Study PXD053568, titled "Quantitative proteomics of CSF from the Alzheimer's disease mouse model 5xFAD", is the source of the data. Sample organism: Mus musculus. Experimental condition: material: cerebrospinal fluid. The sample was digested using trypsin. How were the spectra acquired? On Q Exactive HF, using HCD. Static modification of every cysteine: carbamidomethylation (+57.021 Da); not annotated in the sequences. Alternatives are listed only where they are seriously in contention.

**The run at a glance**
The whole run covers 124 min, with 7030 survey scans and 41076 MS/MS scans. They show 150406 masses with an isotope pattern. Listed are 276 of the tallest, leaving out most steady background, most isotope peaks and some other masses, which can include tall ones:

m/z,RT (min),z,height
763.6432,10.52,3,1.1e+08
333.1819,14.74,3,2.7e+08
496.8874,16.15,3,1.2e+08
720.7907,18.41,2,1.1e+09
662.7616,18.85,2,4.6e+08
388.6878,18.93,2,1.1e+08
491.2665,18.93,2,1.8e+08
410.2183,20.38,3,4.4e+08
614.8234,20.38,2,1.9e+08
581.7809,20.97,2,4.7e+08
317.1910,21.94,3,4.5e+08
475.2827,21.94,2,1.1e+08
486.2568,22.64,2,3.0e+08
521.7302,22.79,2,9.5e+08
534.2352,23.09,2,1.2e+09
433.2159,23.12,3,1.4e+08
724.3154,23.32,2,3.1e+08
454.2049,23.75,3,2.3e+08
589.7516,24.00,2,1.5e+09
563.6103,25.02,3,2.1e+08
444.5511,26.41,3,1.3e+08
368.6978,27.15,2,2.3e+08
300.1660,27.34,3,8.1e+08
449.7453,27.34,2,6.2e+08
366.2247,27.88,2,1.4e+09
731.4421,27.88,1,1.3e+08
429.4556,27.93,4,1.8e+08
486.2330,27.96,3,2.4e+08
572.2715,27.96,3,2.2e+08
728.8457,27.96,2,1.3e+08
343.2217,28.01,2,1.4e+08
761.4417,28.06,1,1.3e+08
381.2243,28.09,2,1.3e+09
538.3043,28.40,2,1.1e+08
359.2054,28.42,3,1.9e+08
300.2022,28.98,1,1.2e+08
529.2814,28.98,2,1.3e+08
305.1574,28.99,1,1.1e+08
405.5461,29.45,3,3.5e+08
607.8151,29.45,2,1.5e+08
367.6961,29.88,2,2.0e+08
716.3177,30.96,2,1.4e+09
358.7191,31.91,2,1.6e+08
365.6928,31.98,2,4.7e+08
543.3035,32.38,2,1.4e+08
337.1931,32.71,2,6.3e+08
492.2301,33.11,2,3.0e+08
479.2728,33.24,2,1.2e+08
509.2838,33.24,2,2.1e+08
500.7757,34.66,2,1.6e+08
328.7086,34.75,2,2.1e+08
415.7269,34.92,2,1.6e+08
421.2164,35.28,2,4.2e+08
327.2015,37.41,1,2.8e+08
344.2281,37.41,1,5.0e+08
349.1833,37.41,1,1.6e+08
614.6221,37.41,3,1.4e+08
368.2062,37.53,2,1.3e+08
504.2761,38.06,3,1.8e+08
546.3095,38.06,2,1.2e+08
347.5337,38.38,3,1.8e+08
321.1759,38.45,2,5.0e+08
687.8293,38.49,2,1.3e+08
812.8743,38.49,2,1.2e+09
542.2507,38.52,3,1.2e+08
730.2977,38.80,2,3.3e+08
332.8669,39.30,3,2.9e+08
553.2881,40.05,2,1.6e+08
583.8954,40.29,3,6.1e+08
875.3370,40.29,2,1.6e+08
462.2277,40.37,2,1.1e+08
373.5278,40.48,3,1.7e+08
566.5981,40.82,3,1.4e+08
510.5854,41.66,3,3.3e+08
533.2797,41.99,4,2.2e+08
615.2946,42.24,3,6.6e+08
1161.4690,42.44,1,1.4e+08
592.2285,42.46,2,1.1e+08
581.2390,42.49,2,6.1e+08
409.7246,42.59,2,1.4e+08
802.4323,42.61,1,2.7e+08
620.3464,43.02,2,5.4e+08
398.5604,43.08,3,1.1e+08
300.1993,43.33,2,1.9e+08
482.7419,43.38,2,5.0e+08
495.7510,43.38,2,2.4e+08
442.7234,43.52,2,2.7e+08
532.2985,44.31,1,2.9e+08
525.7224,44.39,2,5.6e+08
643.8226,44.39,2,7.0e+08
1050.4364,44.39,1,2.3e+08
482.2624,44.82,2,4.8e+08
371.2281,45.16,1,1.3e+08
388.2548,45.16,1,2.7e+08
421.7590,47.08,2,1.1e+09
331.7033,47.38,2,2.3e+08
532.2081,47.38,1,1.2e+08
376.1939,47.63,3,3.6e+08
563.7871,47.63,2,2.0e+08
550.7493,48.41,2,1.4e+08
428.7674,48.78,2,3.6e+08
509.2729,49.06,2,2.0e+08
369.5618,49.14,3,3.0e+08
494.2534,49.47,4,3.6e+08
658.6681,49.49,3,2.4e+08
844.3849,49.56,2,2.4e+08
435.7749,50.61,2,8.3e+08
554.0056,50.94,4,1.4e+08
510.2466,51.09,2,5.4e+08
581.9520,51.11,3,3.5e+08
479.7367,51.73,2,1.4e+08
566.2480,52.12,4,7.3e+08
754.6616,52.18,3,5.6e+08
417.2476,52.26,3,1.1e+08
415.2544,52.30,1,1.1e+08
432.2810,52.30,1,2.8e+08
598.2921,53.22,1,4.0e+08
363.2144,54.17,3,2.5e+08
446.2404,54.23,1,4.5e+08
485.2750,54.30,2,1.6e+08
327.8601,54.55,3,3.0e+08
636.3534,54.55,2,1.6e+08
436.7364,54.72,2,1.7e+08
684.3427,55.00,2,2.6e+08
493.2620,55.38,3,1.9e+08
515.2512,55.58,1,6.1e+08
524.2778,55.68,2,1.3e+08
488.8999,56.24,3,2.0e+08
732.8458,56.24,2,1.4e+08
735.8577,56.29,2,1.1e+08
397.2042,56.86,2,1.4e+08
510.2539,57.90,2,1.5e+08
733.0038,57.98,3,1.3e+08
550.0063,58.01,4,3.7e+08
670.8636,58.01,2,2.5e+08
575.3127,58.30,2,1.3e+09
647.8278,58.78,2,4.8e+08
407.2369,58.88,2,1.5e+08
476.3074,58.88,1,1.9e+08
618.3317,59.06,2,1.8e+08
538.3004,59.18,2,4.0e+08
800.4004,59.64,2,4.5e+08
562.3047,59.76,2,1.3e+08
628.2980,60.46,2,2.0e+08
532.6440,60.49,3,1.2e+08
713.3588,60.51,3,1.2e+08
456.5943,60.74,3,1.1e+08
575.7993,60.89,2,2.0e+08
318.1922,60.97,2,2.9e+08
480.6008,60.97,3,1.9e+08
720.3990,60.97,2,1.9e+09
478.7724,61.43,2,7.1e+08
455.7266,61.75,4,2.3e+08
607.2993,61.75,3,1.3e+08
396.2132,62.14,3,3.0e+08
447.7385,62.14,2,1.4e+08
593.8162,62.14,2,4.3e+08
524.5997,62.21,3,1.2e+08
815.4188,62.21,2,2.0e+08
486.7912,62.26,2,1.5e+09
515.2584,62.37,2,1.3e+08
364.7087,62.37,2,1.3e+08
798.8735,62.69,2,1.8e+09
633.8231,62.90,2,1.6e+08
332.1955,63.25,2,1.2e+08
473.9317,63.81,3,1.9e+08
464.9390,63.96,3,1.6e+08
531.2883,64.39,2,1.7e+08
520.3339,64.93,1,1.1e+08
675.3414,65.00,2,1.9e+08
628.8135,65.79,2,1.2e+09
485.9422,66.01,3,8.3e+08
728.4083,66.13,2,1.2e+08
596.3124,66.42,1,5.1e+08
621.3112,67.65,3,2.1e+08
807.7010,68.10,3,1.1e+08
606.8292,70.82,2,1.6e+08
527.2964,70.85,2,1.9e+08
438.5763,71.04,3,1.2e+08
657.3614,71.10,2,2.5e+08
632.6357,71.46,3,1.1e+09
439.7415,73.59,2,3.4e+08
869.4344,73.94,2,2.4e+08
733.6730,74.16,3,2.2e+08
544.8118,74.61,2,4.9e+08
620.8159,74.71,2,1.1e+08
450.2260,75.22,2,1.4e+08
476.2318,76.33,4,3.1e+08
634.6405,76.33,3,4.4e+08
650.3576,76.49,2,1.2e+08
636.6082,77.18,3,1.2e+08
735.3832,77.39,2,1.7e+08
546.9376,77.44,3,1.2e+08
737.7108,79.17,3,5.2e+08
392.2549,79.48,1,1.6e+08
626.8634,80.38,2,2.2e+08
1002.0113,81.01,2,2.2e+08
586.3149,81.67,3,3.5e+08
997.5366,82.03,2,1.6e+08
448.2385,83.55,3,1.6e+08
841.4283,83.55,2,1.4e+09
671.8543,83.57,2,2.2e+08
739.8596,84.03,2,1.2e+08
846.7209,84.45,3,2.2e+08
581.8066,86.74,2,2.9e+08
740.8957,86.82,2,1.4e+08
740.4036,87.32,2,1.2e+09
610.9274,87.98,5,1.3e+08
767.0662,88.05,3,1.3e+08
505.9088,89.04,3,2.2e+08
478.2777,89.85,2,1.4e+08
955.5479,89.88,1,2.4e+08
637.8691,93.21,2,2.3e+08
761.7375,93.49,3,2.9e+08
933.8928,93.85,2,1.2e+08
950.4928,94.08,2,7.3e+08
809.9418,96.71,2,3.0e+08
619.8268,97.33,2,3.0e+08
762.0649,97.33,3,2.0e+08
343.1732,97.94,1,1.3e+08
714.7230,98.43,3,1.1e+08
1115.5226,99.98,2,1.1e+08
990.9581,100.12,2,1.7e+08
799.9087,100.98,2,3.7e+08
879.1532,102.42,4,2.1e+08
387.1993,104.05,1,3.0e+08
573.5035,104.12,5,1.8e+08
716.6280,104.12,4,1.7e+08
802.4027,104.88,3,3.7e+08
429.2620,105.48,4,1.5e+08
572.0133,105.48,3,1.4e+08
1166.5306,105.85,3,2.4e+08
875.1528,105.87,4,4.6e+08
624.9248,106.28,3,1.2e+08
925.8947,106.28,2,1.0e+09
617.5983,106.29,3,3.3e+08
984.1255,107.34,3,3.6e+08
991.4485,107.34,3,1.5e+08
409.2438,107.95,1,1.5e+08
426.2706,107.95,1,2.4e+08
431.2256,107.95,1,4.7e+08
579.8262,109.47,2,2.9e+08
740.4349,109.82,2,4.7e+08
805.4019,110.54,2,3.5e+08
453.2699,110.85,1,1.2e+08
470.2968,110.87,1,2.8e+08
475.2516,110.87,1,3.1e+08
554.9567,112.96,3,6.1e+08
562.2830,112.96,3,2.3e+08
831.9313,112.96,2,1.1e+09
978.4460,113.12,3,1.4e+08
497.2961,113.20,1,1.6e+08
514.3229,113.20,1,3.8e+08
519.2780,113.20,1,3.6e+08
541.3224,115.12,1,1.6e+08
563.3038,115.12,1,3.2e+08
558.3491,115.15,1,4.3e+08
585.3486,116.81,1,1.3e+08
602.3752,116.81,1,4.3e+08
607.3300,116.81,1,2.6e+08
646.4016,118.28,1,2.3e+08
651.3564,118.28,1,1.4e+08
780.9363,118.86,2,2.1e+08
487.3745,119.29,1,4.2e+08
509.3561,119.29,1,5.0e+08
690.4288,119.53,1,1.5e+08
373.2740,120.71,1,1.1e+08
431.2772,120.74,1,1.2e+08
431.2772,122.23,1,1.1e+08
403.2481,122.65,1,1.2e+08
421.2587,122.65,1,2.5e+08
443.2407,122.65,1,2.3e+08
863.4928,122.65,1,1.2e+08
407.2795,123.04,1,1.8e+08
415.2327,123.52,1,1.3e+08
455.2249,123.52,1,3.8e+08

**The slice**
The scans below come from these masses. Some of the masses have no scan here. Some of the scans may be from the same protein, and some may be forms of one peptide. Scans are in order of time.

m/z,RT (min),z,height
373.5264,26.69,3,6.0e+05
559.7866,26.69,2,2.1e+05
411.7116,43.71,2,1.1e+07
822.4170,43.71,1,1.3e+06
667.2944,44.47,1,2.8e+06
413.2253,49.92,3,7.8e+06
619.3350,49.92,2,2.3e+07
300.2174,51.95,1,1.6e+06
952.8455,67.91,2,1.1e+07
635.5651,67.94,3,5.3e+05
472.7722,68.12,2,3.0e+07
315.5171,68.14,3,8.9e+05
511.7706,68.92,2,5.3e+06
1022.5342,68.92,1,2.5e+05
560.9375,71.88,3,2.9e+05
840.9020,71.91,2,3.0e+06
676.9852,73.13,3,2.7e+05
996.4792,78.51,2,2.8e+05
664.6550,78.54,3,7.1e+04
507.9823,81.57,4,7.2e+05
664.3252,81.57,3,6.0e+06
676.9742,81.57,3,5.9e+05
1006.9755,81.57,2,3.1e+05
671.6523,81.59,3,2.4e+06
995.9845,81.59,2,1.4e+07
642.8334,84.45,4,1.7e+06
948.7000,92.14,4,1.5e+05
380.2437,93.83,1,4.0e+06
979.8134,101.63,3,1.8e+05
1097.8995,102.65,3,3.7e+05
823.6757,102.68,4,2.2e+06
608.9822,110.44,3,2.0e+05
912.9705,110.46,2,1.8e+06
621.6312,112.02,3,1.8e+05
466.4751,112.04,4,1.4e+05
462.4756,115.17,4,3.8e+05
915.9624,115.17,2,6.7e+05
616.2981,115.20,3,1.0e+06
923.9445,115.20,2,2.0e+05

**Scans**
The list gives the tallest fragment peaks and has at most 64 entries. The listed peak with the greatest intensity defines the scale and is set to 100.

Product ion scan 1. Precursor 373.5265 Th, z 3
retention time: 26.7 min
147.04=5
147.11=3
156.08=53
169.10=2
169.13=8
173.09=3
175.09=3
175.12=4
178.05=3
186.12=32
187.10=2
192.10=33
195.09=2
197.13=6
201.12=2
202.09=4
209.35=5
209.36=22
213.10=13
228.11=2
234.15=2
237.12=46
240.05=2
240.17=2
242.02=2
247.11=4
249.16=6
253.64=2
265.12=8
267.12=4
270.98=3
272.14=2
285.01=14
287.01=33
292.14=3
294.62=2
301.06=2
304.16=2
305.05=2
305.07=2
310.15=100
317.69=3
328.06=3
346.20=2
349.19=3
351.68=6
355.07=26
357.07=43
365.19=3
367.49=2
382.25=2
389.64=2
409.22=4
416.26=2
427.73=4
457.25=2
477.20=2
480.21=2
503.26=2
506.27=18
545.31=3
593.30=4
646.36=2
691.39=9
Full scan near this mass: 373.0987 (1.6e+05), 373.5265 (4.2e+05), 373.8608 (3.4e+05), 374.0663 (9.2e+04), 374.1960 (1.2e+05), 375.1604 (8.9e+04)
Sequence: YTYGKPVPGH - 99%
Matched peaks: 310.15 y3 | 156.08 y1 | 237.12 a2 | 186.12 internal GK | 506.27 y5 | 213.10 y2 | 691.39 y7 | 265.12 b2 | 169.13 internal PV-CO | 197.13 internal PV | 409.22 y4 | 427.73 y8++ | 247.11 b2-H2O | 292.14 y3-H2O | 349.19 internal YGK | 317.69 y6++ | 346.20 y7++ | 382.25 internal GKPV | 253.64 y5++ | 195.09 y2-H2O

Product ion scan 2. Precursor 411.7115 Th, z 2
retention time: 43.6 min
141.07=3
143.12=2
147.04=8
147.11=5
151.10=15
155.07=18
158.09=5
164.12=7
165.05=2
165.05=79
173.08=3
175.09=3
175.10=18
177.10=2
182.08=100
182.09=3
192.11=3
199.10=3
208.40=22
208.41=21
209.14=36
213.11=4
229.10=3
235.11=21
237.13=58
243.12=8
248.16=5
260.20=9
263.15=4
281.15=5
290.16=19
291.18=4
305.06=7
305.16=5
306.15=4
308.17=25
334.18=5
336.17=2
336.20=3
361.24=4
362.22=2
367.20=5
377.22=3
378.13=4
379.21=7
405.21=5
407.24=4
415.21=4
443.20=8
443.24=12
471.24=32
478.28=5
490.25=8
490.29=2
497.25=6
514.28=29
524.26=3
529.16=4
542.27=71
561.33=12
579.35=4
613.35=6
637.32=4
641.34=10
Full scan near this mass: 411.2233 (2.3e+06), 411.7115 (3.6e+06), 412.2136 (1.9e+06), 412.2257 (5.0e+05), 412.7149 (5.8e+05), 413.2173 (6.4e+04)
Sequence: HVAYAVY - 95%
Matched peaks: 182.08 y1 | 542.27 b5 | 237.13 b2 | 209.14 a2 | 471.24 b4 | 514.28 a5 | 308.17 b3 | 235.11 internal AY | 290.16 b3-H2O | 443.24 a4 | 641.34 b6 | 613.35 a6 | 405.21 internal VAYA | 281.15 y2 | 334.18 y3-H2O | 306.15 internal AYA | 524.26 b5-H2O

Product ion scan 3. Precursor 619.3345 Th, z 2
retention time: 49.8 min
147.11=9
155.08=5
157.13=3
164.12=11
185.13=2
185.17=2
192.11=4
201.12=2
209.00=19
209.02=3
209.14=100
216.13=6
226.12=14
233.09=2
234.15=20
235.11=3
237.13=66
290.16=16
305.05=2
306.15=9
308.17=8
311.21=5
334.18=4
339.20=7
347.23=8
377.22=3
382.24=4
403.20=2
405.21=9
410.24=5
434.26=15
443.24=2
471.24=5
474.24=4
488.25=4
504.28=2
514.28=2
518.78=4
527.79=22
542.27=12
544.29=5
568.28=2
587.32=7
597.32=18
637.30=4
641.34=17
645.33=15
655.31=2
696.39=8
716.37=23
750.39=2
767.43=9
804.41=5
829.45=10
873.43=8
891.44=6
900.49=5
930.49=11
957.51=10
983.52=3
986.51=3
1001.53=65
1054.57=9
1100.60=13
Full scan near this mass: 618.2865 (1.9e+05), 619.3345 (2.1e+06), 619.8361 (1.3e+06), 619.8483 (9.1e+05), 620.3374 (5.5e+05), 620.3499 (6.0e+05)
Relative to scan 2, the neutral mass is about 415.25 Da heavier. Shared peaks include scan 2's b2, b3, b4, b5 and b6. Shifted by that mass: scan 2's y1 to 597.32 (y5 here), y2 to 696.39 (y6 here).
Sequence: HVAYAVYSLSK - 99%
Matched peaks: 209.14 a2 | 237.13 b2 | 1001.53 y9 | 234.15 y2 | 597.32 y5 | 641.34 b6 | 290.16 b3-H2O | 434.26 y4 | 1100.60 y10 | 542.27 b5 | 930.49 y8 | 405.21 internal VAYA | 767.43 y7 | 306.15 internal AYA | 147.11 y1 | 873.43 b8-H2O | 308.17 b3 | 347.23 y3 | 696.39 y6 | 216.13 y2-H2O | 891.44 b8 | 471.24 b4 | 804.41 b7 | 334.18 internal VAY | 983.52 y9-H2O | 235.11 internal AY | 986.51 b9-H2O | 201.12 internal SL | 514.28 a5 | 443.24 a4

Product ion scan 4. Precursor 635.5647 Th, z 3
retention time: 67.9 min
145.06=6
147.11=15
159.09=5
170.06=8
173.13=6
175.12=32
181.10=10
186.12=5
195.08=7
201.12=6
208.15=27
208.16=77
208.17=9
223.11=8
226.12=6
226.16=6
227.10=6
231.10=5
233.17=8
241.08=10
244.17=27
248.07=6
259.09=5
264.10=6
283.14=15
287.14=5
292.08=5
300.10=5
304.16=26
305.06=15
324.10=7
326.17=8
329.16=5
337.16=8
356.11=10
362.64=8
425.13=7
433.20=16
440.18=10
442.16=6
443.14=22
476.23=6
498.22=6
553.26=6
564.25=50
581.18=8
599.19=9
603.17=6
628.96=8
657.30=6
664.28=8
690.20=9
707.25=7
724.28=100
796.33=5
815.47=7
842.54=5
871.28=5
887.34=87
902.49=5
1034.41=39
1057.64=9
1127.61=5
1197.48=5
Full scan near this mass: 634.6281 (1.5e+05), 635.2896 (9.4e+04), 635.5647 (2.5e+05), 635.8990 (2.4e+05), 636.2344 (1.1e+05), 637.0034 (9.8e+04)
Sequence: EEDSCSYFYCMEER - 99%
Matched peaks: 724.28 y5 | 887.34 y6 | 564.25 y4 | 1034.41 y7 | 175.12 y1 | 304.16 y2 | 443.14 b4-H2O | 433.20 y3 | 356.11 b3-H2O | 241.08 b2-H2O | 690.20 b6-H2O | 362.64 y5++ | 324.10 internal YC | 707.25 y5-NH3 | 248.07 internal SC | 603.17 b5-H2O | 871.28 b7 | 1197.48 y8 | 287.14 y2-NH3 | 292.08 internal CM | 259.09 b2 | 231.10 a2

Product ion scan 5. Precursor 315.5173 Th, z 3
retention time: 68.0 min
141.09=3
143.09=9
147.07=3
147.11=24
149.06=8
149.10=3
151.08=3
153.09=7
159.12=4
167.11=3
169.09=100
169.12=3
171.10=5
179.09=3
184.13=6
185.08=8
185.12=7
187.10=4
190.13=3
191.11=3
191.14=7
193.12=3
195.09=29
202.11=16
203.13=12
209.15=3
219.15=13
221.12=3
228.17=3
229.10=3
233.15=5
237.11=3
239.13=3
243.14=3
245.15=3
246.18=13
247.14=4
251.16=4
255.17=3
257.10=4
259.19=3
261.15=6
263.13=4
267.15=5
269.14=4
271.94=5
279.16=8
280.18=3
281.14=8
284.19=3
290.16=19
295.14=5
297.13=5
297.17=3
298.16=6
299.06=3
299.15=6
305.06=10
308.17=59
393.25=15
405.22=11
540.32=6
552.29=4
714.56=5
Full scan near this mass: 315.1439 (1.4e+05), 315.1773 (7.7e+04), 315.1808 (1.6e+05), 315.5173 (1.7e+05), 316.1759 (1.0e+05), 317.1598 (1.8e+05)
Sequence: HGIPFFVK - 99%
Matched peaks: 308.17 b3 | 195.09 b2 | 147.11 y1 | 290.16 b3-H2O | 393.25 y3 | 246.18 y2 | 405.22 b4 | 540.32 y4 | 552.29 b5 | 280.18 a3 | 228.17 y2-H2O

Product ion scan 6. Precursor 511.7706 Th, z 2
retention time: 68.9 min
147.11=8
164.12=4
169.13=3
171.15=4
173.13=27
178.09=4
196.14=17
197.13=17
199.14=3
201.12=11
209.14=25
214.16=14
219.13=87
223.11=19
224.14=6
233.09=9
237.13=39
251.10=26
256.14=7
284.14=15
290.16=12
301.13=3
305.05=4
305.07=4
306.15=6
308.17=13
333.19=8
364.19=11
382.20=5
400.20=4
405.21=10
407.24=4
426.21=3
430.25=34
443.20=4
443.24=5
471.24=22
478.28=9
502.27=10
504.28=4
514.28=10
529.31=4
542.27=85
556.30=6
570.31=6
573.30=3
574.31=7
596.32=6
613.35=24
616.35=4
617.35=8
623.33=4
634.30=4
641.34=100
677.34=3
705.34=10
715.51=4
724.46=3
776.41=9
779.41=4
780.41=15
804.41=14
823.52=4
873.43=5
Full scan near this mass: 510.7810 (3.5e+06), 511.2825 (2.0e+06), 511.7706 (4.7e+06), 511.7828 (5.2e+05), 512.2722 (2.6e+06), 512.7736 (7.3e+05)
Relative to scan 2, the neutral mass is about 200.12 Da heavier. Shared peaks include scan 2's b2, b3, b4, b5 and b6. Moved by the same mass: scan 2's y1 to 382.20 (y3 here).
Sequence: HVAYAVYSL - 99%
Matched peaks: 641.34 b6 | 219.13 y2 | 542.27 b5 | 237.13 b2 | 251.10 internal YS | 209.14 a2 | 613.35 a6 | 471.24 b4 | 223.11 internal YS-CO | 804.41 b7 | 308.17 b3 | 290.16 b3-H2O | 364.19 y3-H2O | 201.12 y2-H2O | 514.28 a5 | 405.21 internal VAYA | 776.41 a7 | 233.09 internal YS-H2O | 306.15 internal AYA | 382.20 y3 | 443.24 a4 | 873.43 b8-H2O | 623.33 b6-H2O

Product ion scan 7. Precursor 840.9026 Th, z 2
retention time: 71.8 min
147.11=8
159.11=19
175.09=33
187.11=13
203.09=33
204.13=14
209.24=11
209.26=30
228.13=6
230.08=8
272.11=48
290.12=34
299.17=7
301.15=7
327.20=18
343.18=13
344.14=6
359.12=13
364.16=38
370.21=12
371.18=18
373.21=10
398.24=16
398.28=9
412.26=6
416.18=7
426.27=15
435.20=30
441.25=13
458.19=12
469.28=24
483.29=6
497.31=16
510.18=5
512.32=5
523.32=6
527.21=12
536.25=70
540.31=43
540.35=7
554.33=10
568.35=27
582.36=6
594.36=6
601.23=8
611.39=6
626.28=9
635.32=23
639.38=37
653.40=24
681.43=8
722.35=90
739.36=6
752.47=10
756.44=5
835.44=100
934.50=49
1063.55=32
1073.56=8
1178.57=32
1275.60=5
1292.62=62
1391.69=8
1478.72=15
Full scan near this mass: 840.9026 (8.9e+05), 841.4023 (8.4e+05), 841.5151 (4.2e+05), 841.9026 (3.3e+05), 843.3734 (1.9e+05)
Sequence: AMSVNDEVLSVTACGK - 99%
Matched peaks: 835.44 y8 | 722.35 y7 | 536.25 y5 | 1292.62 y12 | 934.50 y9 | 272.11 b3-H2O | 364.16 y3 | 290.12 b3 | 175.09 a2 | 203.09 b2 | 1063.55 y10 | 1178.57 y11 | 435.20 y4 | 635.32 y6 | 371.18 b4-H2O | 1478.72 y14 | 204.13 y2 | 359.12 internal NDE | 187.11 y2-NH3 | 458.19 internal VNDE | 230.08 internal ND | 1391.69 y13 | 147.11 y1 | 601.23 b6-NH3 | 416.18 internal SVND | 301.15 internal SVN | 344.14 internal DEV | 1275.60 y12-NH3

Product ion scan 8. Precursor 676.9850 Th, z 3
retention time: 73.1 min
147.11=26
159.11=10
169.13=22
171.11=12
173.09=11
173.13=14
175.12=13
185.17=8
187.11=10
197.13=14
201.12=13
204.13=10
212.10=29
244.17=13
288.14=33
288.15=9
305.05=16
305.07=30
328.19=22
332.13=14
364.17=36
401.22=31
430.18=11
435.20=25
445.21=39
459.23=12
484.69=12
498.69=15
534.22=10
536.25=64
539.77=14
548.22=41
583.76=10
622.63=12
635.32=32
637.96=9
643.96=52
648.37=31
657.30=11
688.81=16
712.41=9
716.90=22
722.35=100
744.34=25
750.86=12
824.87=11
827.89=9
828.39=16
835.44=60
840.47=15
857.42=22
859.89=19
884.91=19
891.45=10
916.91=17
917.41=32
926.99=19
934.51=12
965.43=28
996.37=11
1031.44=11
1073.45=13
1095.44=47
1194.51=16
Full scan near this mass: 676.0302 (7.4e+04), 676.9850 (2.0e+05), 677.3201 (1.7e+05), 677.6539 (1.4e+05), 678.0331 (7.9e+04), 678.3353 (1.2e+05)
Against scan 7, this peptide measures about 348.14 Da heavier. The peaks in common include that scan's y2, y3, y4, y5, y6, y7, y8 and y9.
Sequence: VPNAM(ox)SVNDEVLSVTACGK + a sodium ion in place of a proton (+21.982 Da) (site open) - 90%
Matched peaks: 722.35 y7 | 536.25 y5 | 835.44 y8 | 643.96 y18+++ | 1095.44 b10 | 364.17 y3 | 917.41 y17++ 13C | 635.32 y6 | 212.10 internal PN | 965.43 y18++ | 147.11 y1 | 435.20 y4 | 169.13 a2 | 859.89 y16++ | 884.91 y17-CH4SO++ | 916.91 y17++ | 1194.51 b11 | 828.39 y16-CH4SO++ 13C | 173.13 internal LS-CO | 197.13 b2 | 201.12 internal LS | 934.51 y9 | 750.86 y14++ | 173.09 internal TA | 1031.44 b10-CH4SO | 430.18 internal PNAM(ox) | 204.13 y2 | 187.11 y2-NH3 | 827.89 y16-CH4SO++ | 288.15 internal SVT

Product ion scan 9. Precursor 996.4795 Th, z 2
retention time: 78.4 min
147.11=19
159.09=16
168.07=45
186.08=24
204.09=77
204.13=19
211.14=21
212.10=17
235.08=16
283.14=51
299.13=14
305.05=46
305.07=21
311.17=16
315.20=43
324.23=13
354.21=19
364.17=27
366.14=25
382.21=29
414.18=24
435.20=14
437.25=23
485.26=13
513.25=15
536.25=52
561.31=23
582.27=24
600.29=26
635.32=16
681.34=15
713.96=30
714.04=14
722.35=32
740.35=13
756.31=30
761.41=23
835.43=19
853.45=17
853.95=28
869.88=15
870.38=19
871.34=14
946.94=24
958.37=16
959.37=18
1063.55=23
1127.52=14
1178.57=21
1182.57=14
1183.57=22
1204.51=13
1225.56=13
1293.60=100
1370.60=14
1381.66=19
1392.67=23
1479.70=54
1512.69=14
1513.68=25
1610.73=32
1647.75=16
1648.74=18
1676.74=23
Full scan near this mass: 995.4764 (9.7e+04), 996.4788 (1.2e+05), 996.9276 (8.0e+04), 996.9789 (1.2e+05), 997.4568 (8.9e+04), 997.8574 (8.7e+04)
Relative to scan 7, this peptide measures about 311.15 Da heavier. Shared peaks include that scan's y3, y4, y5, y6, y7, y8, y10 and y11.
Sequence: VPNAMSVN(deam)DEVLSVTACGK - 99%
Matched peaks: 1293.60 y12 | 1479.70 y14 | 536.25 y5 | 283.14 internal PNA | 722.35 y7 | 1610.73 y15 | 382.21 b4 | 364.17 y3 | 600.29 b6 | 582.27 b6-H2O | 946.94 y18++ | 414.18 internal PNAM | 1063.55 y10 | 1392.67 y13 | 1178.57 y11 | 204.13 y2 | 835.43 y8 | 354.21 a4 | 147.11 y1 | 635.32 y6 | 311.17 b3 | 513.25 b5 | 681.34 b7-H2O | 435.20 y4 | 485.26 a5

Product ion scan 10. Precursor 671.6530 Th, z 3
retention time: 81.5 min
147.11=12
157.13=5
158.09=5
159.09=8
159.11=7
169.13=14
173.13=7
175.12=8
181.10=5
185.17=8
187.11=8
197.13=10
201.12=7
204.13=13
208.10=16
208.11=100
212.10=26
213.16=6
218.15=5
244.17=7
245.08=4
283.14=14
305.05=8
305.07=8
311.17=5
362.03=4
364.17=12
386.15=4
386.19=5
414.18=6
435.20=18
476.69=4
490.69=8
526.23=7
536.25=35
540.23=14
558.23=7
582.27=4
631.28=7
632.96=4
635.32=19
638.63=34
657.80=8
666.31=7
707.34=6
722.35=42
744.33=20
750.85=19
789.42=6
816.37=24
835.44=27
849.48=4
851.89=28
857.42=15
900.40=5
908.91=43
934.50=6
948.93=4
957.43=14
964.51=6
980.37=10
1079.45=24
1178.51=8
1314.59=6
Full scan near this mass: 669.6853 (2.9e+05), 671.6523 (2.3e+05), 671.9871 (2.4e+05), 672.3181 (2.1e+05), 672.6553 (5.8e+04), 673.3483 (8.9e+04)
Against scan 8, this peptide measures about 16.00 Da lighter. Recurring here: that scan's y3, y4, y5, y6, y7, y8, y9 and y14++. Shifted by that mass, divided by the ion's charge: scan 8's b10 to 1079.45, b11 to 1178.51, y16++ to 851.89, y17++ to 908.91, y18++ to 957.43.
Sequence: VPNAMSVNDEVLSVTACGK with a sodium ion in place of a proton (+21.982 Da) (unlocalised) - 90%
Matched peaks: 908.91 y17++ | 722.35 y7 | 536.25 y5 | 638.63 y18+++ | 851.89 y16++ | 835.44 y8 | 212.10 internal PN | 1079.45 b10 | 816.37 y15++ | 750.85 y14++ | 635.32 y6 | 435.20 y4 | 957.43 y18++ | 283.14 internal PNA | 169.13 a2 | 204.13 y2 | 147.11 y1 | 364.17 y3 | 197.13 b2 | 187.11 y2-NH3 | 1178.51 b11 | 657.80 y12++ | 185.17 internal VL-CO | 173.13 internal LS-CO | 201.12 internal LS | 707.34 y13++ | 213.16 internal VL | 934.50 y9 | 1314.59 y12 | 414.18 internal PNAM | 900.40 y17-NH3++ | 311.17 b3 | 582.27 b6-H2O | 948.93 y18-NH3++

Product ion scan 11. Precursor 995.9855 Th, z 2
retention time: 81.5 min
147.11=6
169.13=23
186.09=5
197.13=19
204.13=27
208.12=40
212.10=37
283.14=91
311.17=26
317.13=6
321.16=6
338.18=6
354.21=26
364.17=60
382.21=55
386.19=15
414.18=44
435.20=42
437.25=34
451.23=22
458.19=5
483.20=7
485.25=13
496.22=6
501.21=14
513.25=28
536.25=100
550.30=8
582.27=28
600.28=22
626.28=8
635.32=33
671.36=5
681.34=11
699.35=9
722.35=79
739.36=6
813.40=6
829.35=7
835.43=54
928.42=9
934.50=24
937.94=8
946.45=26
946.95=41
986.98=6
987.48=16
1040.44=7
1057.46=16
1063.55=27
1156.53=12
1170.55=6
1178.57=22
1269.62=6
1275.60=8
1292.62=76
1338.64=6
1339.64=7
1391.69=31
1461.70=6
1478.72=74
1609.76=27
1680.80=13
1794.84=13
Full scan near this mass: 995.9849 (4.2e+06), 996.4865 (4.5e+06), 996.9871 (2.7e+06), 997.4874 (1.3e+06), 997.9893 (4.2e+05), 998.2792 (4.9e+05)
Against scan 9, this peptide measures about 0.99 Da lighter. The peaks in common include that scan's y3, y4, y5, y6, y7, y8, y10 and y11. Shifted by that mass, divided by the ion's charge: scan 9's y12 to 1292.62, y13 to 1391.69, y14 to 1478.72, y15 to 1609.76, y18++ to 946.45.
Sequence: VPNAMSVNDEVLSVTACGK - 99%
Matched peaks: 536.25 y5 | 283.14 internal PNA | 722.35 y7 | 1292.62 y12 | 1478.72 y14 | 364.17 y3 | 382.21 b4 | 835.43 y8 | 414.18 internal PNAM | 435.20 y4 | 946.95 y18++ 13C | 212.10 internal PN | 635.32 y6 | 1391.69 y13 | 513.25 b5 | 582.27 b6-H2O | 1063.55 y10 | 204.13 y2 | 1609.76 y15 | 946.45 y18++ | 311.17 b3 | 354.21 a4 | 934.50 y9 | 169.13 a2 | 600.28 b6 | 1178.57 y11 | 197.13 b2 | 1057.46 b10 | 987.48 parent-NH3++ | 501.21 internal PNAMS | 485.25 a5 | 1680.80 y16 | 1794.84 y17 | 1156.53 b11 | 681.34 b7-H2O | 928.42 b9 | 699.35 b7 | 1275.60 y12-NH3 | 937.94 y18-NH3++ | 1339.64 b13-H2O 13C | 1040.44 b10-NH3 | 986.98 parent-H2O++ | 1269.62 b12 | 317.13 internal NAM | 1338.64 b13-H2O | 147.11 y1 | 813.40 b8 | 1461.70 y14-NH3 | 496.22 b5-NH3 | 186.09 internal NA | 458.19 internal VNDE

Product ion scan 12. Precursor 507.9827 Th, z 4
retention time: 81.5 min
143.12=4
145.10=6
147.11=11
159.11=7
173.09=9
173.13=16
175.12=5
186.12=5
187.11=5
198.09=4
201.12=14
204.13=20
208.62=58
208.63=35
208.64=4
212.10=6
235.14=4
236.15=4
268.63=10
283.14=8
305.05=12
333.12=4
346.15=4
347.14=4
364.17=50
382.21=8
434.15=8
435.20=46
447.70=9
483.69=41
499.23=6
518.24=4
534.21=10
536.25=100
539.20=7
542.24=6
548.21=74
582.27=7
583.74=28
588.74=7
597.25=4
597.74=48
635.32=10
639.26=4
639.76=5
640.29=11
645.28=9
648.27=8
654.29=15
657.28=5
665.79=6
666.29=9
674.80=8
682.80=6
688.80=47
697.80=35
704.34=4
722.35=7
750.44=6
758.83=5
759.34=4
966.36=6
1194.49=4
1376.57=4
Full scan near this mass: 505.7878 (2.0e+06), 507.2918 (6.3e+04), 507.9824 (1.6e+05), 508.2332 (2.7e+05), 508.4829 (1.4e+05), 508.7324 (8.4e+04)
Relative to scan 11, this peptide measures about 37.95 Da heavier. Recurring here: that scan's b4, y1, y2, y3, y4, y5, y6 and y7. Shifted by that mass: scan 11's b9 to 966.36, b11 to 1194.49.
Sequence: VPNAMSVNDEVLSVTACGK with a calcium ion in place of two protons (+37.947 Da); the site is not settled - 90%
Matched peaks: 536.25 y5 | 364.17 y3 | 435.20 y4 | 204.13 y2 | 147.11 y1 | 635.32 y6 | 268.63 y5++ | 666.29 y12++ 13C | 382.21 b4 | 283.14 internal PNA | 722.35 y7 | 582.27 b6-H2O | 966.36 b9 | 665.79 y12++ | 758.83 y14++ | 187.11 y2-NH3 | 657.28 y12-NH3++ | 186.12 y2-H2O | 518.24 y5-H2O | 346.15 y3-H2O | 1376.57 b13-H2O | 347.14 y3-NH3 | 333.12 internal TAC | 704.34 y7-H2O | 1194.49 b11

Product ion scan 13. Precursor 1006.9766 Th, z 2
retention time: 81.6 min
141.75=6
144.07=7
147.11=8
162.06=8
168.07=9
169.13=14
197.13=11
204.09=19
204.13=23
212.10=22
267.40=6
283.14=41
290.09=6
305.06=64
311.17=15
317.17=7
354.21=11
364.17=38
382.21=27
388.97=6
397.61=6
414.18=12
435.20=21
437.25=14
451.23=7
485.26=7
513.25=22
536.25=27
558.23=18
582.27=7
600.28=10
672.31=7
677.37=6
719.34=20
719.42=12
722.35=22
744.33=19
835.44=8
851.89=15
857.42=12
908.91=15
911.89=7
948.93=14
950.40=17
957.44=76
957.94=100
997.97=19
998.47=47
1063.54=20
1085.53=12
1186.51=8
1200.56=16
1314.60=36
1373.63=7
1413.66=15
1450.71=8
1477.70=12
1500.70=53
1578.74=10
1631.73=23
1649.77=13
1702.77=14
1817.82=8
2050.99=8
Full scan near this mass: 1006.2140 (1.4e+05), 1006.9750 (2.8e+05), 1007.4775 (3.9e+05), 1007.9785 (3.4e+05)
The same neutral mass as scan 10, at another charge and at about the same time. A modification may sit on another residue here, which would move the fragments between the two sites. The peaks in common include that scan's y4, y5, y7, y8, y12, y16++, y17++ and y18++.
Sequence: VPNAMSVNDEVLSVTACGK with a sodium ion in place of a proton (+21.982 Da); the site is not settled - 90%
Matched peaks: 957.94 y18++ 13C | 957.44 y18++ | 1500.70 y14 | 998.47 parent-NH3++ | 283.14 internal PNA | 364.17 y3 | 1314.60 y12 | 536.25 y5 | 382.21 b4 | 204.13 y2 | 1631.73 y15 | 513.25 b5 | 722.35 y7 | 212.10 internal PN | 435.20 y4 | 1063.54 y10 | 997.97 parent-H2O++ | 950.40 b9 | 1200.56 y11 | 908.91 y17++ | 311.17 b3 | 1413.66 y13 | 851.89 y16++ | 948.93 y18-NH3++ | 169.13 a2 | 1702.77 y16 | 1649.77 b16 | 414.18 internal PNAM | 1477.70 b14 | 354.21 a4 | 197.13 b2 | 600.28 b6 | 1578.74 b15 | 147.11 y1 | 835.44 y8 | 582.27 b6-H2O | 485.26 a5

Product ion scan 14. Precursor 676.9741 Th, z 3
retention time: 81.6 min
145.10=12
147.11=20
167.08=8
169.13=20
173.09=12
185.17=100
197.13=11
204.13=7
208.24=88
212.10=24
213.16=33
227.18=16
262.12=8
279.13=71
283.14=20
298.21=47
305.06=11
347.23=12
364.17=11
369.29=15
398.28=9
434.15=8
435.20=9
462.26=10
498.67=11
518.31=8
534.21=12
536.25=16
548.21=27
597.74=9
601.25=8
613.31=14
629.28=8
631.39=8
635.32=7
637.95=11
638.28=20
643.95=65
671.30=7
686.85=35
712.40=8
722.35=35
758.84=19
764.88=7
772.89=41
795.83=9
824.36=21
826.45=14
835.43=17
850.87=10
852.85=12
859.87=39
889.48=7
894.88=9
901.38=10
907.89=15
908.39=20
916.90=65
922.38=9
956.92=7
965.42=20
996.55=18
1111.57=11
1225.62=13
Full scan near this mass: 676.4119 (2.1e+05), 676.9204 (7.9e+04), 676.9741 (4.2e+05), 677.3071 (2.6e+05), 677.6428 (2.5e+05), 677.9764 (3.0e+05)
Same neutral mass as scan 12, in a different charge state and at about the same time. Shared peaks include scan 12's y1, y2, y3, y4, y5, y6, y7 and y14++.
Sequence: VPNAMSVNDEVLSVTACGK, carrying a calcium ion in place of two protons (+37.947 Da) at an undetermined site - 90%
Matched peaks: 916.90 y17++ | 643.95 y18+++ | 859.87 y16++ | 722.35 y7 | 824.36 y15++ | 908.39 y17-NH3++ | 147.11 y1 | 965.42 y18++ | 169.13 a2 | 283.14 internal PNA | 758.84 y14++ | 835.43 y8 | 536.25 y5 | 907.89 y17-H2O++ | 197.13 b2 | 364.17 y3 | 850.87 y16-H2O++ | 435.20 y4 | 635.32 y6 | 956.92 y18-NH3++ | 671.30 parent-NH3+++ | 204.13 y2

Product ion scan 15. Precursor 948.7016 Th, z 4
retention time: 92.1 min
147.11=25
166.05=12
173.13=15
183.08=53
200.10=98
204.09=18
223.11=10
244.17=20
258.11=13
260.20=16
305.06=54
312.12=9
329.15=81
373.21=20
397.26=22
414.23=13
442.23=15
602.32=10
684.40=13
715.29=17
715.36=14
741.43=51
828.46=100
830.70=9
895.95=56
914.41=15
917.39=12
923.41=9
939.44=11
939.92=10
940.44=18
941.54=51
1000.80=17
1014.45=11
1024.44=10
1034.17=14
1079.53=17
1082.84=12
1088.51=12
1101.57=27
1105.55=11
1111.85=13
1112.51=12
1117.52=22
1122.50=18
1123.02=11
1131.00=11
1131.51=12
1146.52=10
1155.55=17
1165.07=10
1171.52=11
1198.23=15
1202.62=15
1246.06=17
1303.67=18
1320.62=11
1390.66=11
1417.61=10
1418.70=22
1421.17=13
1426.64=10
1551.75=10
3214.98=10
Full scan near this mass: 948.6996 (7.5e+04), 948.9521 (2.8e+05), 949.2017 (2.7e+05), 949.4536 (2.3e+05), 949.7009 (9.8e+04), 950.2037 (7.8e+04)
Sequence: AQELSYTSATTTDQHGLAEFSIDTTCISGSSLHIK and a sodium ion in place of a proton (+21.982 Da), position not fixed by the fragments - 90%
Matched peaks: 828.46 y8 | 200.10 b2 | 329.15 b3 | 183.08 b2-NH3 | 941.54 y9 | 741.43 y7 | 1101.57 y10 | 147.11 y1 | 1117.52 y31+++ | 397.26 y3 | 1418.70 y13 | 1122.50 b21-NH3++ | 1303.67 y12 | 1079.53 y20++ | 260.20 y2 | 442.23 b4 | 1198.23 y33+++ | 1202.62 y11 | 1034.17 y29+++ | 258.11 internal QE | 414.23 a4 | 1421.17 y26++ | 684.40 y6 | 1088.51 y30+++ | 1131.00 b21++ | 1417.61 b26-NH3++ | 312.12 b3-NH3

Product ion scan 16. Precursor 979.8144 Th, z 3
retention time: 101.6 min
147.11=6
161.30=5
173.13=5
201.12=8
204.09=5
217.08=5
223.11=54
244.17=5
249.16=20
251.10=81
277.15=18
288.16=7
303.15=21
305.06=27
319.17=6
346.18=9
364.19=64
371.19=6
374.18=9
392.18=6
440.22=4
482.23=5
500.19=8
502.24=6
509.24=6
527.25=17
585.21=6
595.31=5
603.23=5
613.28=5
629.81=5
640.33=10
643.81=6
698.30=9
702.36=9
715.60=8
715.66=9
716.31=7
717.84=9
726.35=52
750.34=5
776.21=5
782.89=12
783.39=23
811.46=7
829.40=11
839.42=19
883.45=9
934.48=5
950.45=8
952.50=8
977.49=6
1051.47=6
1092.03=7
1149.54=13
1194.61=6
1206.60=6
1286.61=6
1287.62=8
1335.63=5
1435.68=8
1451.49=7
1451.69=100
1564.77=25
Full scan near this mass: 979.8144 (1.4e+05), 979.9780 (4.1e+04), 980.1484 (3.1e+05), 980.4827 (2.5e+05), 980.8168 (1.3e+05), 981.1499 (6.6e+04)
Sequence: SYIYLDTETSSILPCNQIHTVQAHF - 99%
Matched peaks: 1451.69 y12 | 251.10 b2 | 364.19 b3 | 223.11 a2 | 726.35 y12++ | 1564.77 y13 | 783.39 y13++ 13C | 303.15 y2 | 249.16 internal YI-CO | 839.42 y7 | 277.15 internal YI | 527.25 b4 | 1149.54 y20++ | 782.89 y13++ | 640.33 b5 | 702.36 y6 | 374.18 y3 | 717.84 y12-NH3++ | 346.18 b3-H2O | 201.12 internal SI | 952.50 y8 | 1287.62 y22++ | 500.19 internal PCNQ | 1092.03 y19++ | 288.16 internal SSI | 502.24 y4 | 392.18 internal YLD | 509.24 b4-H2O | 1194.61 y10 | 613.28 internal PCNQI | 750.34 internal PCNQIH | 173.13 internal SI-CO | 217.08 internal DT | 440.22 internal YIY

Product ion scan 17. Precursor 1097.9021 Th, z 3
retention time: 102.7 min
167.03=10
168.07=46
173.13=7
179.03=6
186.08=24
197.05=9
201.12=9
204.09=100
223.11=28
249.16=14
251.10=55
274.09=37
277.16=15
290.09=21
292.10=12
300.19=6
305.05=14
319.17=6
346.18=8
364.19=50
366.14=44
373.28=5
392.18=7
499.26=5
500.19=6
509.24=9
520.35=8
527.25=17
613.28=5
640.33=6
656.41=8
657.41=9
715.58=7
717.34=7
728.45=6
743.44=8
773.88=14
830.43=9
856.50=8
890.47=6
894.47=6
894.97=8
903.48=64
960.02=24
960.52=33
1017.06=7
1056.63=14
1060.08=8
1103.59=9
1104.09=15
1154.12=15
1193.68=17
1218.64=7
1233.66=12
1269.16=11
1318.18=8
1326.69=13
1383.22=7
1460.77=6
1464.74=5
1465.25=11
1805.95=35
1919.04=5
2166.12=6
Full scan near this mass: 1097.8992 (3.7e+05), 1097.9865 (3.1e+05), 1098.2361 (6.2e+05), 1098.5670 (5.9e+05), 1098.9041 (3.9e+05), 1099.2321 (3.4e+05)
Compared with scan 16, this peptide measures about 354.26 Da heavier. Shared peaks include scan 16's b2, b3, b4 and b5. Shifted by that mass: that scan's y2 to 657.41 (y5 here), y3 to 728.45 (y6 here), y4 to 856.50 (y7 here), y6 to 1056.63 (y9 here), y7 to 1193.68 (y10 here).
Sequence: SYIYLDTETSSILPCNQIHTVQAHFILK - 99%
Matched peaks: 903.48 y15++ | 251.10 b2 | 364.19 b3 | 1805.95 y15 | 960.52 y16++ 13C | 223.11 a2 | 960.02 y16++ | 527.25 b4 | 1193.68 y10 | 277.16 internal YI | 1104.09 y19++ 13C | 1154.12 y20++ | 1056.63 y9 | 249.16 internal YI-CO | 1326.69 y23++ | 1269.16 y22++ | 1465.25 y25++ 13C | 201.12 internal SI | 1103.59 y19++ | 657.41 y5 | 509.24 b4-H2O | 346.18 b3-H2O | 1318.18 y23-NH3++ | 856.50 y7 | 894.97 y15-NH3++ | 1060.08 y18++ | 520.35 y4 | 392.18 internal YLD | 1383.22 y24++ | 173.13 internal SI-CO | 1218.64 y21++ | 640.33 b5 | 894.47 y15-H2O++ | 500.19 internal PCNQ | 728.45 y6 | 373.28 y3 | 613.28 internal PCNQI | 1464.74 y25++ | 499.26 a4 | 1919.04 y16

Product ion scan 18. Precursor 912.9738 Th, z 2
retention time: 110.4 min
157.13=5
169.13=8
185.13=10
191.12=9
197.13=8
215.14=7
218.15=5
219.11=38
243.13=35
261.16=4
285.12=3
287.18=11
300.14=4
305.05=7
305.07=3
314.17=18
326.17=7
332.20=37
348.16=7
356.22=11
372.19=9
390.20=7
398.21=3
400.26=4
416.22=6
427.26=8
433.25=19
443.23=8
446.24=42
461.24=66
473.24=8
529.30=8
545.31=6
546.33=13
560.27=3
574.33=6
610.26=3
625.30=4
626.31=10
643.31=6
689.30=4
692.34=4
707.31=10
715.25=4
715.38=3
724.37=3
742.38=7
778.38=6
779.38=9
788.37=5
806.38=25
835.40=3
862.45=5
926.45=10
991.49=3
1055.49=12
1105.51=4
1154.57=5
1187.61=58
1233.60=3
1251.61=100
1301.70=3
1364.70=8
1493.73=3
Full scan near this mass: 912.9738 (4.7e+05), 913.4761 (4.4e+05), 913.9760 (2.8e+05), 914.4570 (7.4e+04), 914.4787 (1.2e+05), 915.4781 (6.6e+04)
Sequence: FALEIPVEFSM(ox)VPMAK - 99%
Matched peaks: 1251.61 y11 | 461.24 b4 | 1187.61 y11-CH4SO | 446.24 y4 | 219.11 b2 | 332.20 b3 | 243.13 internal LE | 433.25 a4 | 314.17 internal ALE | 546.33 a5 | 1055.49 y9 | 356.22 internal LEI | 185.13 internal AL | 926.45 y8 | 626.31 y11++ | 707.31 internal PVEFSM(ox) | 779.38 y7 | 191.12 a2 | 443.23 b4-H2O | 473.24 internal PVEF | 427.26 internal ALEI | 1364.70 y12 | 169.13 internal PV-CO | 197.13 internal PV | 215.14 internal LE-CO | 326.17 internal PVE | 574.33 b5 | 545.31 y5 | 862.45 y8-CH4SO | 157.13 internal AL-CO | 1154.57 y10 | 218.15 y2 | 692.34 y6 | 300.14 internal PMA | 715.38 y7-CH4SO | 991.49 y9-CH4SO | 1233.60 y11-H2O | 560.27 internal PVEFS | 1493.73 y13

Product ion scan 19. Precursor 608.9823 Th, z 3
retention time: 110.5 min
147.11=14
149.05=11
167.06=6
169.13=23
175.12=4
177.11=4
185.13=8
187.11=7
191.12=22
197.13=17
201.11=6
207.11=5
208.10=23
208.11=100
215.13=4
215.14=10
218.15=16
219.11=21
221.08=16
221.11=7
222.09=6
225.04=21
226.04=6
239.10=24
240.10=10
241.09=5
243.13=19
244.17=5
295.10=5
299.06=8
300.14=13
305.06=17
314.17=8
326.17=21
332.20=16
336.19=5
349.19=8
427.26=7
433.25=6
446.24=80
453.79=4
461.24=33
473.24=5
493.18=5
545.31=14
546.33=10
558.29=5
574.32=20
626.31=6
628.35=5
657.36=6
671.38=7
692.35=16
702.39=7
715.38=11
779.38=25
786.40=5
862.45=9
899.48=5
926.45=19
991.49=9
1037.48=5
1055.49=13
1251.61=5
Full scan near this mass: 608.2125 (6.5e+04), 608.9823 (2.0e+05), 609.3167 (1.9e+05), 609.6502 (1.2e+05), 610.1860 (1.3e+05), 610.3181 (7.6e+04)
Same neutral mass as scan 18, at another charge and at about the same time. Shared peaks include that scan's y4, y5, y6, y7, y8, y9, y11 and y11++.
Sequence: FALEIPVEFSM(ox)VPMAK - 99%
Matched peaks: 446.24 y4 | 461.24 b4 | 779.38 y7 | 169.13 internal PV-CO | 191.12 a2 | 219.11 b2 | 326.17 internal PVE | 574.32 b5 | 926.45 y8 | 243.13 internal LE | 197.13 internal PV | 332.20 b3 | 692.35 y6 | 218.15 y2 | 147.11 y1 | 545.31 y5 | 1055.49 y9 | 300.14 internal PMA | 715.38 y7-CH4SO | 546.33 a5 | 215.14 internal LE-CO | 991.49 y9-CH4SO | 862.45 y8-CH4SO | 349.19 y3 | 314.17 internal ALE | 185.13 internal AL | 427.26 internal ALEI | 671.38 b6 | 626.31 y11++ | 433.25 a4 | 1251.61 y11 | 899.48 b8 | 628.35 y6-CH4SO | 1037.48 y9-H2O | 473.24 internal PVEF

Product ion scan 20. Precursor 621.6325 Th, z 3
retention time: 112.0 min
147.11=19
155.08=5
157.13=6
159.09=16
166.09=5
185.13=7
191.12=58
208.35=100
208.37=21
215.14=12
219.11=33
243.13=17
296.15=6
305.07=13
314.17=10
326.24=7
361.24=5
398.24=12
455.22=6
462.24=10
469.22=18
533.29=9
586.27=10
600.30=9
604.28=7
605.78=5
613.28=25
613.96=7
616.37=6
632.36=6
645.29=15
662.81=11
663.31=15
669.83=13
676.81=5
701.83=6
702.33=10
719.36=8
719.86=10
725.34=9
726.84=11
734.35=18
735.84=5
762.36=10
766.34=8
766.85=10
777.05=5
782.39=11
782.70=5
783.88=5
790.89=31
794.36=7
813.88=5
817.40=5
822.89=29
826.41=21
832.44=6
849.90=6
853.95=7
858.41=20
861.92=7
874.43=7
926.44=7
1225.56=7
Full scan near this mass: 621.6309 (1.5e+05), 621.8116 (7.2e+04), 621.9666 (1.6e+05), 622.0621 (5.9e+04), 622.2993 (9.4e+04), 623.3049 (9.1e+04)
Relative to scan 18, this peptide measures about 37.94 Da heavier. Shared peaks include scan 18's b2 and y8. Shifted by that mass, divided by the ion's charge: scan 18's y11++ to 645.29.
Sequence: FALEIPVEFSMVPM(ox)AK plus a calcium ion in place of two protons (+37.947 Da), site not determined - 85%; alternatively anything else - 15%
Matched peaks: 191.12 a2 | 219.11 b2 | 790.89 y14-CH4SO++ | 822.89 y14++ | 613.28 y11-CH4SO++ | 826.41 y15-CH4SO++ | 858.41 y15++ | 147.11 y1 | 734.35 y13-CH4SO++ | 645.29 y11++ | 669.83 y12-CH4SO++ | 398.24 y4-CH4SO | 766.85 y13++ 13C | 462.24 y4 | 314.17 internal ALE | 702.33 y12++ 13C | 762.36 y7-NH3 | 600.30 parent-CH4SO+++ | 766.34 y13++ | 1225.56 y11-CH4SO | 926.44 y8 | 849.90 y15-NH3++ | 701.83 y12++ | 813.88 y14-H2O++

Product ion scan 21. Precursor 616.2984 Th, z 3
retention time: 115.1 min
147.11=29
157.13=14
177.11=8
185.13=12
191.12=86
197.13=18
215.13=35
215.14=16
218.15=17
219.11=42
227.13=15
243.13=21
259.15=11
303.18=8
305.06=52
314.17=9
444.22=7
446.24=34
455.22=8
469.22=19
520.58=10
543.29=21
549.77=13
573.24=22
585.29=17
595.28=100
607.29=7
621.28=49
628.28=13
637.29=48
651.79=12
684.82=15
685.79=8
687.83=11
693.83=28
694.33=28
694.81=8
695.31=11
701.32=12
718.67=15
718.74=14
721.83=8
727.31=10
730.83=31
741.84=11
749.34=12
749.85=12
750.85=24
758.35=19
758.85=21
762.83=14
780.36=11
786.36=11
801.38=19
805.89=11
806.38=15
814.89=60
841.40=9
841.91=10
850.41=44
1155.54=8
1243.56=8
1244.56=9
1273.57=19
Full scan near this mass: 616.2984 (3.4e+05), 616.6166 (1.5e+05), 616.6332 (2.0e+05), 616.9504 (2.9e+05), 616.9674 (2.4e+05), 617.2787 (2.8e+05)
Compared with scan 20, this peptide measures about 16.00 Da lighter. The peaks in common include that scan's b2 and y1. Shifted by that mass, divided by the ion's charge: that scan's y4 to 446.24, y11++ to 637.29, y12++ to 693.83, y13++ to 758.35, y14++ to 814.89.
Sequence: FALEIPVEFSMVPMAK + a calcium ion in place of two protons (+37.947 Da) (site open) - 90%
Matched peaks: 191.12 a2 | 814.89 y14++ | 637.29 y11++ | 850.41 y15++ | 219.11 b2 | 446.24 y4 | 147.11 y1 | 693.83 y12++ | 758.85 y13++ 13C | 1273.57 y11 | 758.35 y13++ | 218.15 y2 | 806.38 y14-NH3++ | 684.82 y12-H2O++ | 628.28 y11-H2O++ | 749.34 y13-H2O++ | 805.89 y14-H2O++ | 841.91 y15-H2O++ 13C | 314.17 internal ALE | 841.40 y15-H2O++

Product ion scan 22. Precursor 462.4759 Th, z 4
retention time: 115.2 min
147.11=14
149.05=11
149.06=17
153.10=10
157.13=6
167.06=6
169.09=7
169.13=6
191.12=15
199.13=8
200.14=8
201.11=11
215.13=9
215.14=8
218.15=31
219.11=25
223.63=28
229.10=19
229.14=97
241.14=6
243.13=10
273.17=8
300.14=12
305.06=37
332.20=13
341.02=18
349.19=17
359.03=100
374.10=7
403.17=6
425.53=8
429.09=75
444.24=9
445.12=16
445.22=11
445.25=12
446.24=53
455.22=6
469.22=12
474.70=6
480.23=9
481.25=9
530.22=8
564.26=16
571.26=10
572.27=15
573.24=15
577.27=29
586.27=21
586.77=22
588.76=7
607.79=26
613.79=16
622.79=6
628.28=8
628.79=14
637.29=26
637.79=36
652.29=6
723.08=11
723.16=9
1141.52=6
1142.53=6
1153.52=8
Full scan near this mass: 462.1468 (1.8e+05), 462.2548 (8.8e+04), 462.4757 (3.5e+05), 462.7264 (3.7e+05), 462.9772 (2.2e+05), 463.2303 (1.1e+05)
Same neutral mass as scan 21, in a different charge state and at about the same time. The peaks in common include scan 21's b2, y1, y2, y4 and y11++.
Sequence: FALEIPVEFSMVPMAK plus a calcium ion in place of two protons (+37.947 Da), site not determined - 90%
Matched peaks: 446.24 y4 | 637.79 y11++ 13C | 218.15 y2 | 223.63 y4++ | 637.29 y11++ | 219.11 b2 | 349.19 y3 | 191.12 a2 | 147.11 y1 | 332.20 b3 | 300.14 internal PMA | 628.28 y11-H2O++ | 1153.52 b10-H2O | 200.14 y2-H2O | 530.22 y9-H2O++ | 588.76 y10++

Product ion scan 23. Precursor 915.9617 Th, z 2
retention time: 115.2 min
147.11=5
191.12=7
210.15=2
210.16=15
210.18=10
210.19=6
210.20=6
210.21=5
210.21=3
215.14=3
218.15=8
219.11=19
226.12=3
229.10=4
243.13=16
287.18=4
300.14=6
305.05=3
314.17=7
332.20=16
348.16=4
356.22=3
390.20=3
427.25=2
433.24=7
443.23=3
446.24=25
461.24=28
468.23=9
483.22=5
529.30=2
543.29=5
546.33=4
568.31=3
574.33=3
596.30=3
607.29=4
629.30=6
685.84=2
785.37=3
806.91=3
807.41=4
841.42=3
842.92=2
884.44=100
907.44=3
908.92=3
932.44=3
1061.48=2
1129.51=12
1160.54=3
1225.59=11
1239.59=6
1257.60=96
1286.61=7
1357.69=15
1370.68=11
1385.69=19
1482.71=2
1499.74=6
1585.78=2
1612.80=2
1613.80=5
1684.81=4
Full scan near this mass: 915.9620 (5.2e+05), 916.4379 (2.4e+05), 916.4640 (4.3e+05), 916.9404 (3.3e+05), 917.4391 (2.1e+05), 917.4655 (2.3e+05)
Sequence: not identified

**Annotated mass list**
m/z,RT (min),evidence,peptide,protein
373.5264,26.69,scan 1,YTYGKPVPGH,Mug1 (or a close relative)
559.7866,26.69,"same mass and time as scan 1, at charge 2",YTYGKPVPGH,Mug1 (or a close relative)
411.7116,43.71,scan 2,HVAYAVY,Mug1 (or a close relative)
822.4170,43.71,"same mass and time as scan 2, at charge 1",HVAYAVY,Mug1 (or a close relative)
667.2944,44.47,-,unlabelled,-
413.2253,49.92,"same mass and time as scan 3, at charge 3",HVAYAVYSLSK,Mug1 (or a close relative)
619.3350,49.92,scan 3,HVAYAVYSLSK,Mug1 (or a close relative)
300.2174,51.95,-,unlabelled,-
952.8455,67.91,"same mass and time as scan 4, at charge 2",EEDSCSYFYCMEER,Mug1
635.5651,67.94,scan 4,EEDSCSYFYCMEER,Mug1
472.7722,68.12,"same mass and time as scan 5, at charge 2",HGIPFFVK,Mug1 (or a close relative)
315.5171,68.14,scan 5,HGIPFFVK,Mug1 (or a close relative)
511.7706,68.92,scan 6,HVAYAVYSL,Mug1 (or a close relative)
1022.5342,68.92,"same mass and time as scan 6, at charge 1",HVAYAVYSL,Mug1 (or a close relative)
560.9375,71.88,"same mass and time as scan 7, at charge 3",AMSVNDEVLSVTACGK,Mug1
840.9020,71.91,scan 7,AMSVNDEVLSVTACGK,Mug1
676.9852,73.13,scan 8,"VPNAM(ox)SVNDEVLSVTACGK plus a sodium ion in place of a proton (+21.982 Da), site not determined",Mug1
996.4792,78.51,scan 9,VPNAMSVN(deam)DEVLSVTACGK,Mug1
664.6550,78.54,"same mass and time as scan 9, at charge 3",VPNAMSVN(deam)DEVLSVTACGK,Mug1
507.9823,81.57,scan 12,VPNAMSVNDEVLSVTACGK with a calcium ion in place of two protons (+37.947 Da) (unlocalised),Mug1
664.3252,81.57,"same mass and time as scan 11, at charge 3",VPNAMSVNDEVLSVTACGK,Mug1
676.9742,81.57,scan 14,VPNAMSVNDEVLSVTACGK with a calcium ion in place of two protons (+37.947 Da); the site is not settled,Mug1
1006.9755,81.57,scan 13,VPNAMSVNDEVLSVTACGK with a sodium ion in place of a proton (+21.982 Da); the site is not settled,Mug1
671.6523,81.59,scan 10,VPNAMSVNDEVLSVTACGK with a sodium ion in place of a proton (+21.982 Da); the site is not settled,Mug1
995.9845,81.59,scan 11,VPNAMSVNDEVLSVTACGK,Mug1
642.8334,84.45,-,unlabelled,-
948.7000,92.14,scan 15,"AQELSYTSATTTDQHGLAEFSIDTTCISGSSLHIK plus a sodium ion in place of a proton (+21.982 Da), site not determined",Mug1
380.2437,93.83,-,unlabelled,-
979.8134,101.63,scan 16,SYIYLDTETSSILPCNQIHTVQAHF,Mug1
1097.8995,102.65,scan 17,SYIYLDTETSSILPCNQIHTVQAHFILK,Mug1
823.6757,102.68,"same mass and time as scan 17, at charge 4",SYIYLDTETSSILPCNQIHTVQAHFILK,Mug1
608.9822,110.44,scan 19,FALEIPVEFSM(ox)VPMAK,Mug1
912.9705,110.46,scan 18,FALEIPVEFSM(ox)VPMAK,Mug1
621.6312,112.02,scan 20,FALEIPVEFSMVPM(ox)AK + a calcium ion in place of two protons (+37.947 Da) (site open),Mug1
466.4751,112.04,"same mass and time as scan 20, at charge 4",FALEIPVEFSMVPM(ox)AK with a calcium ion in place of two protons (+37.947 Da) (unlocalised),Mug1
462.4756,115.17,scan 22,"FALEIPVEFSMVPMAK and a calcium ion in place of two protons (+37.947 Da), position not fixed by the fragments",Mug1
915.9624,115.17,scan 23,unlabelled,-
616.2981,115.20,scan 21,"FALEIPVEFSMVPMAK plus a calcium ion in place of two protons (+37.947 Da), site not determined",Mug1
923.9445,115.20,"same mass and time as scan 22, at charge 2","FALEIPVEFSMVPMAK plus a calcium ion in place of two protons (+37.947 Da), site not determined",Mug1

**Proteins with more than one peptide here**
- Scans 1, 2, 3, 4, 5, 6, 7, 8, 9, 10, 11, 12, 13, 14, 15, 16, 17, 18, 19, 20, 21 and 22: 12 peptides of Murinoglobulin-1 (Mug1, P28665). These scans cover residues 235-263, 351-358, 378-412, 417-430, 436-474 and 516-531 of its 1476 residues. 5 of the peptides could also come from a close relative.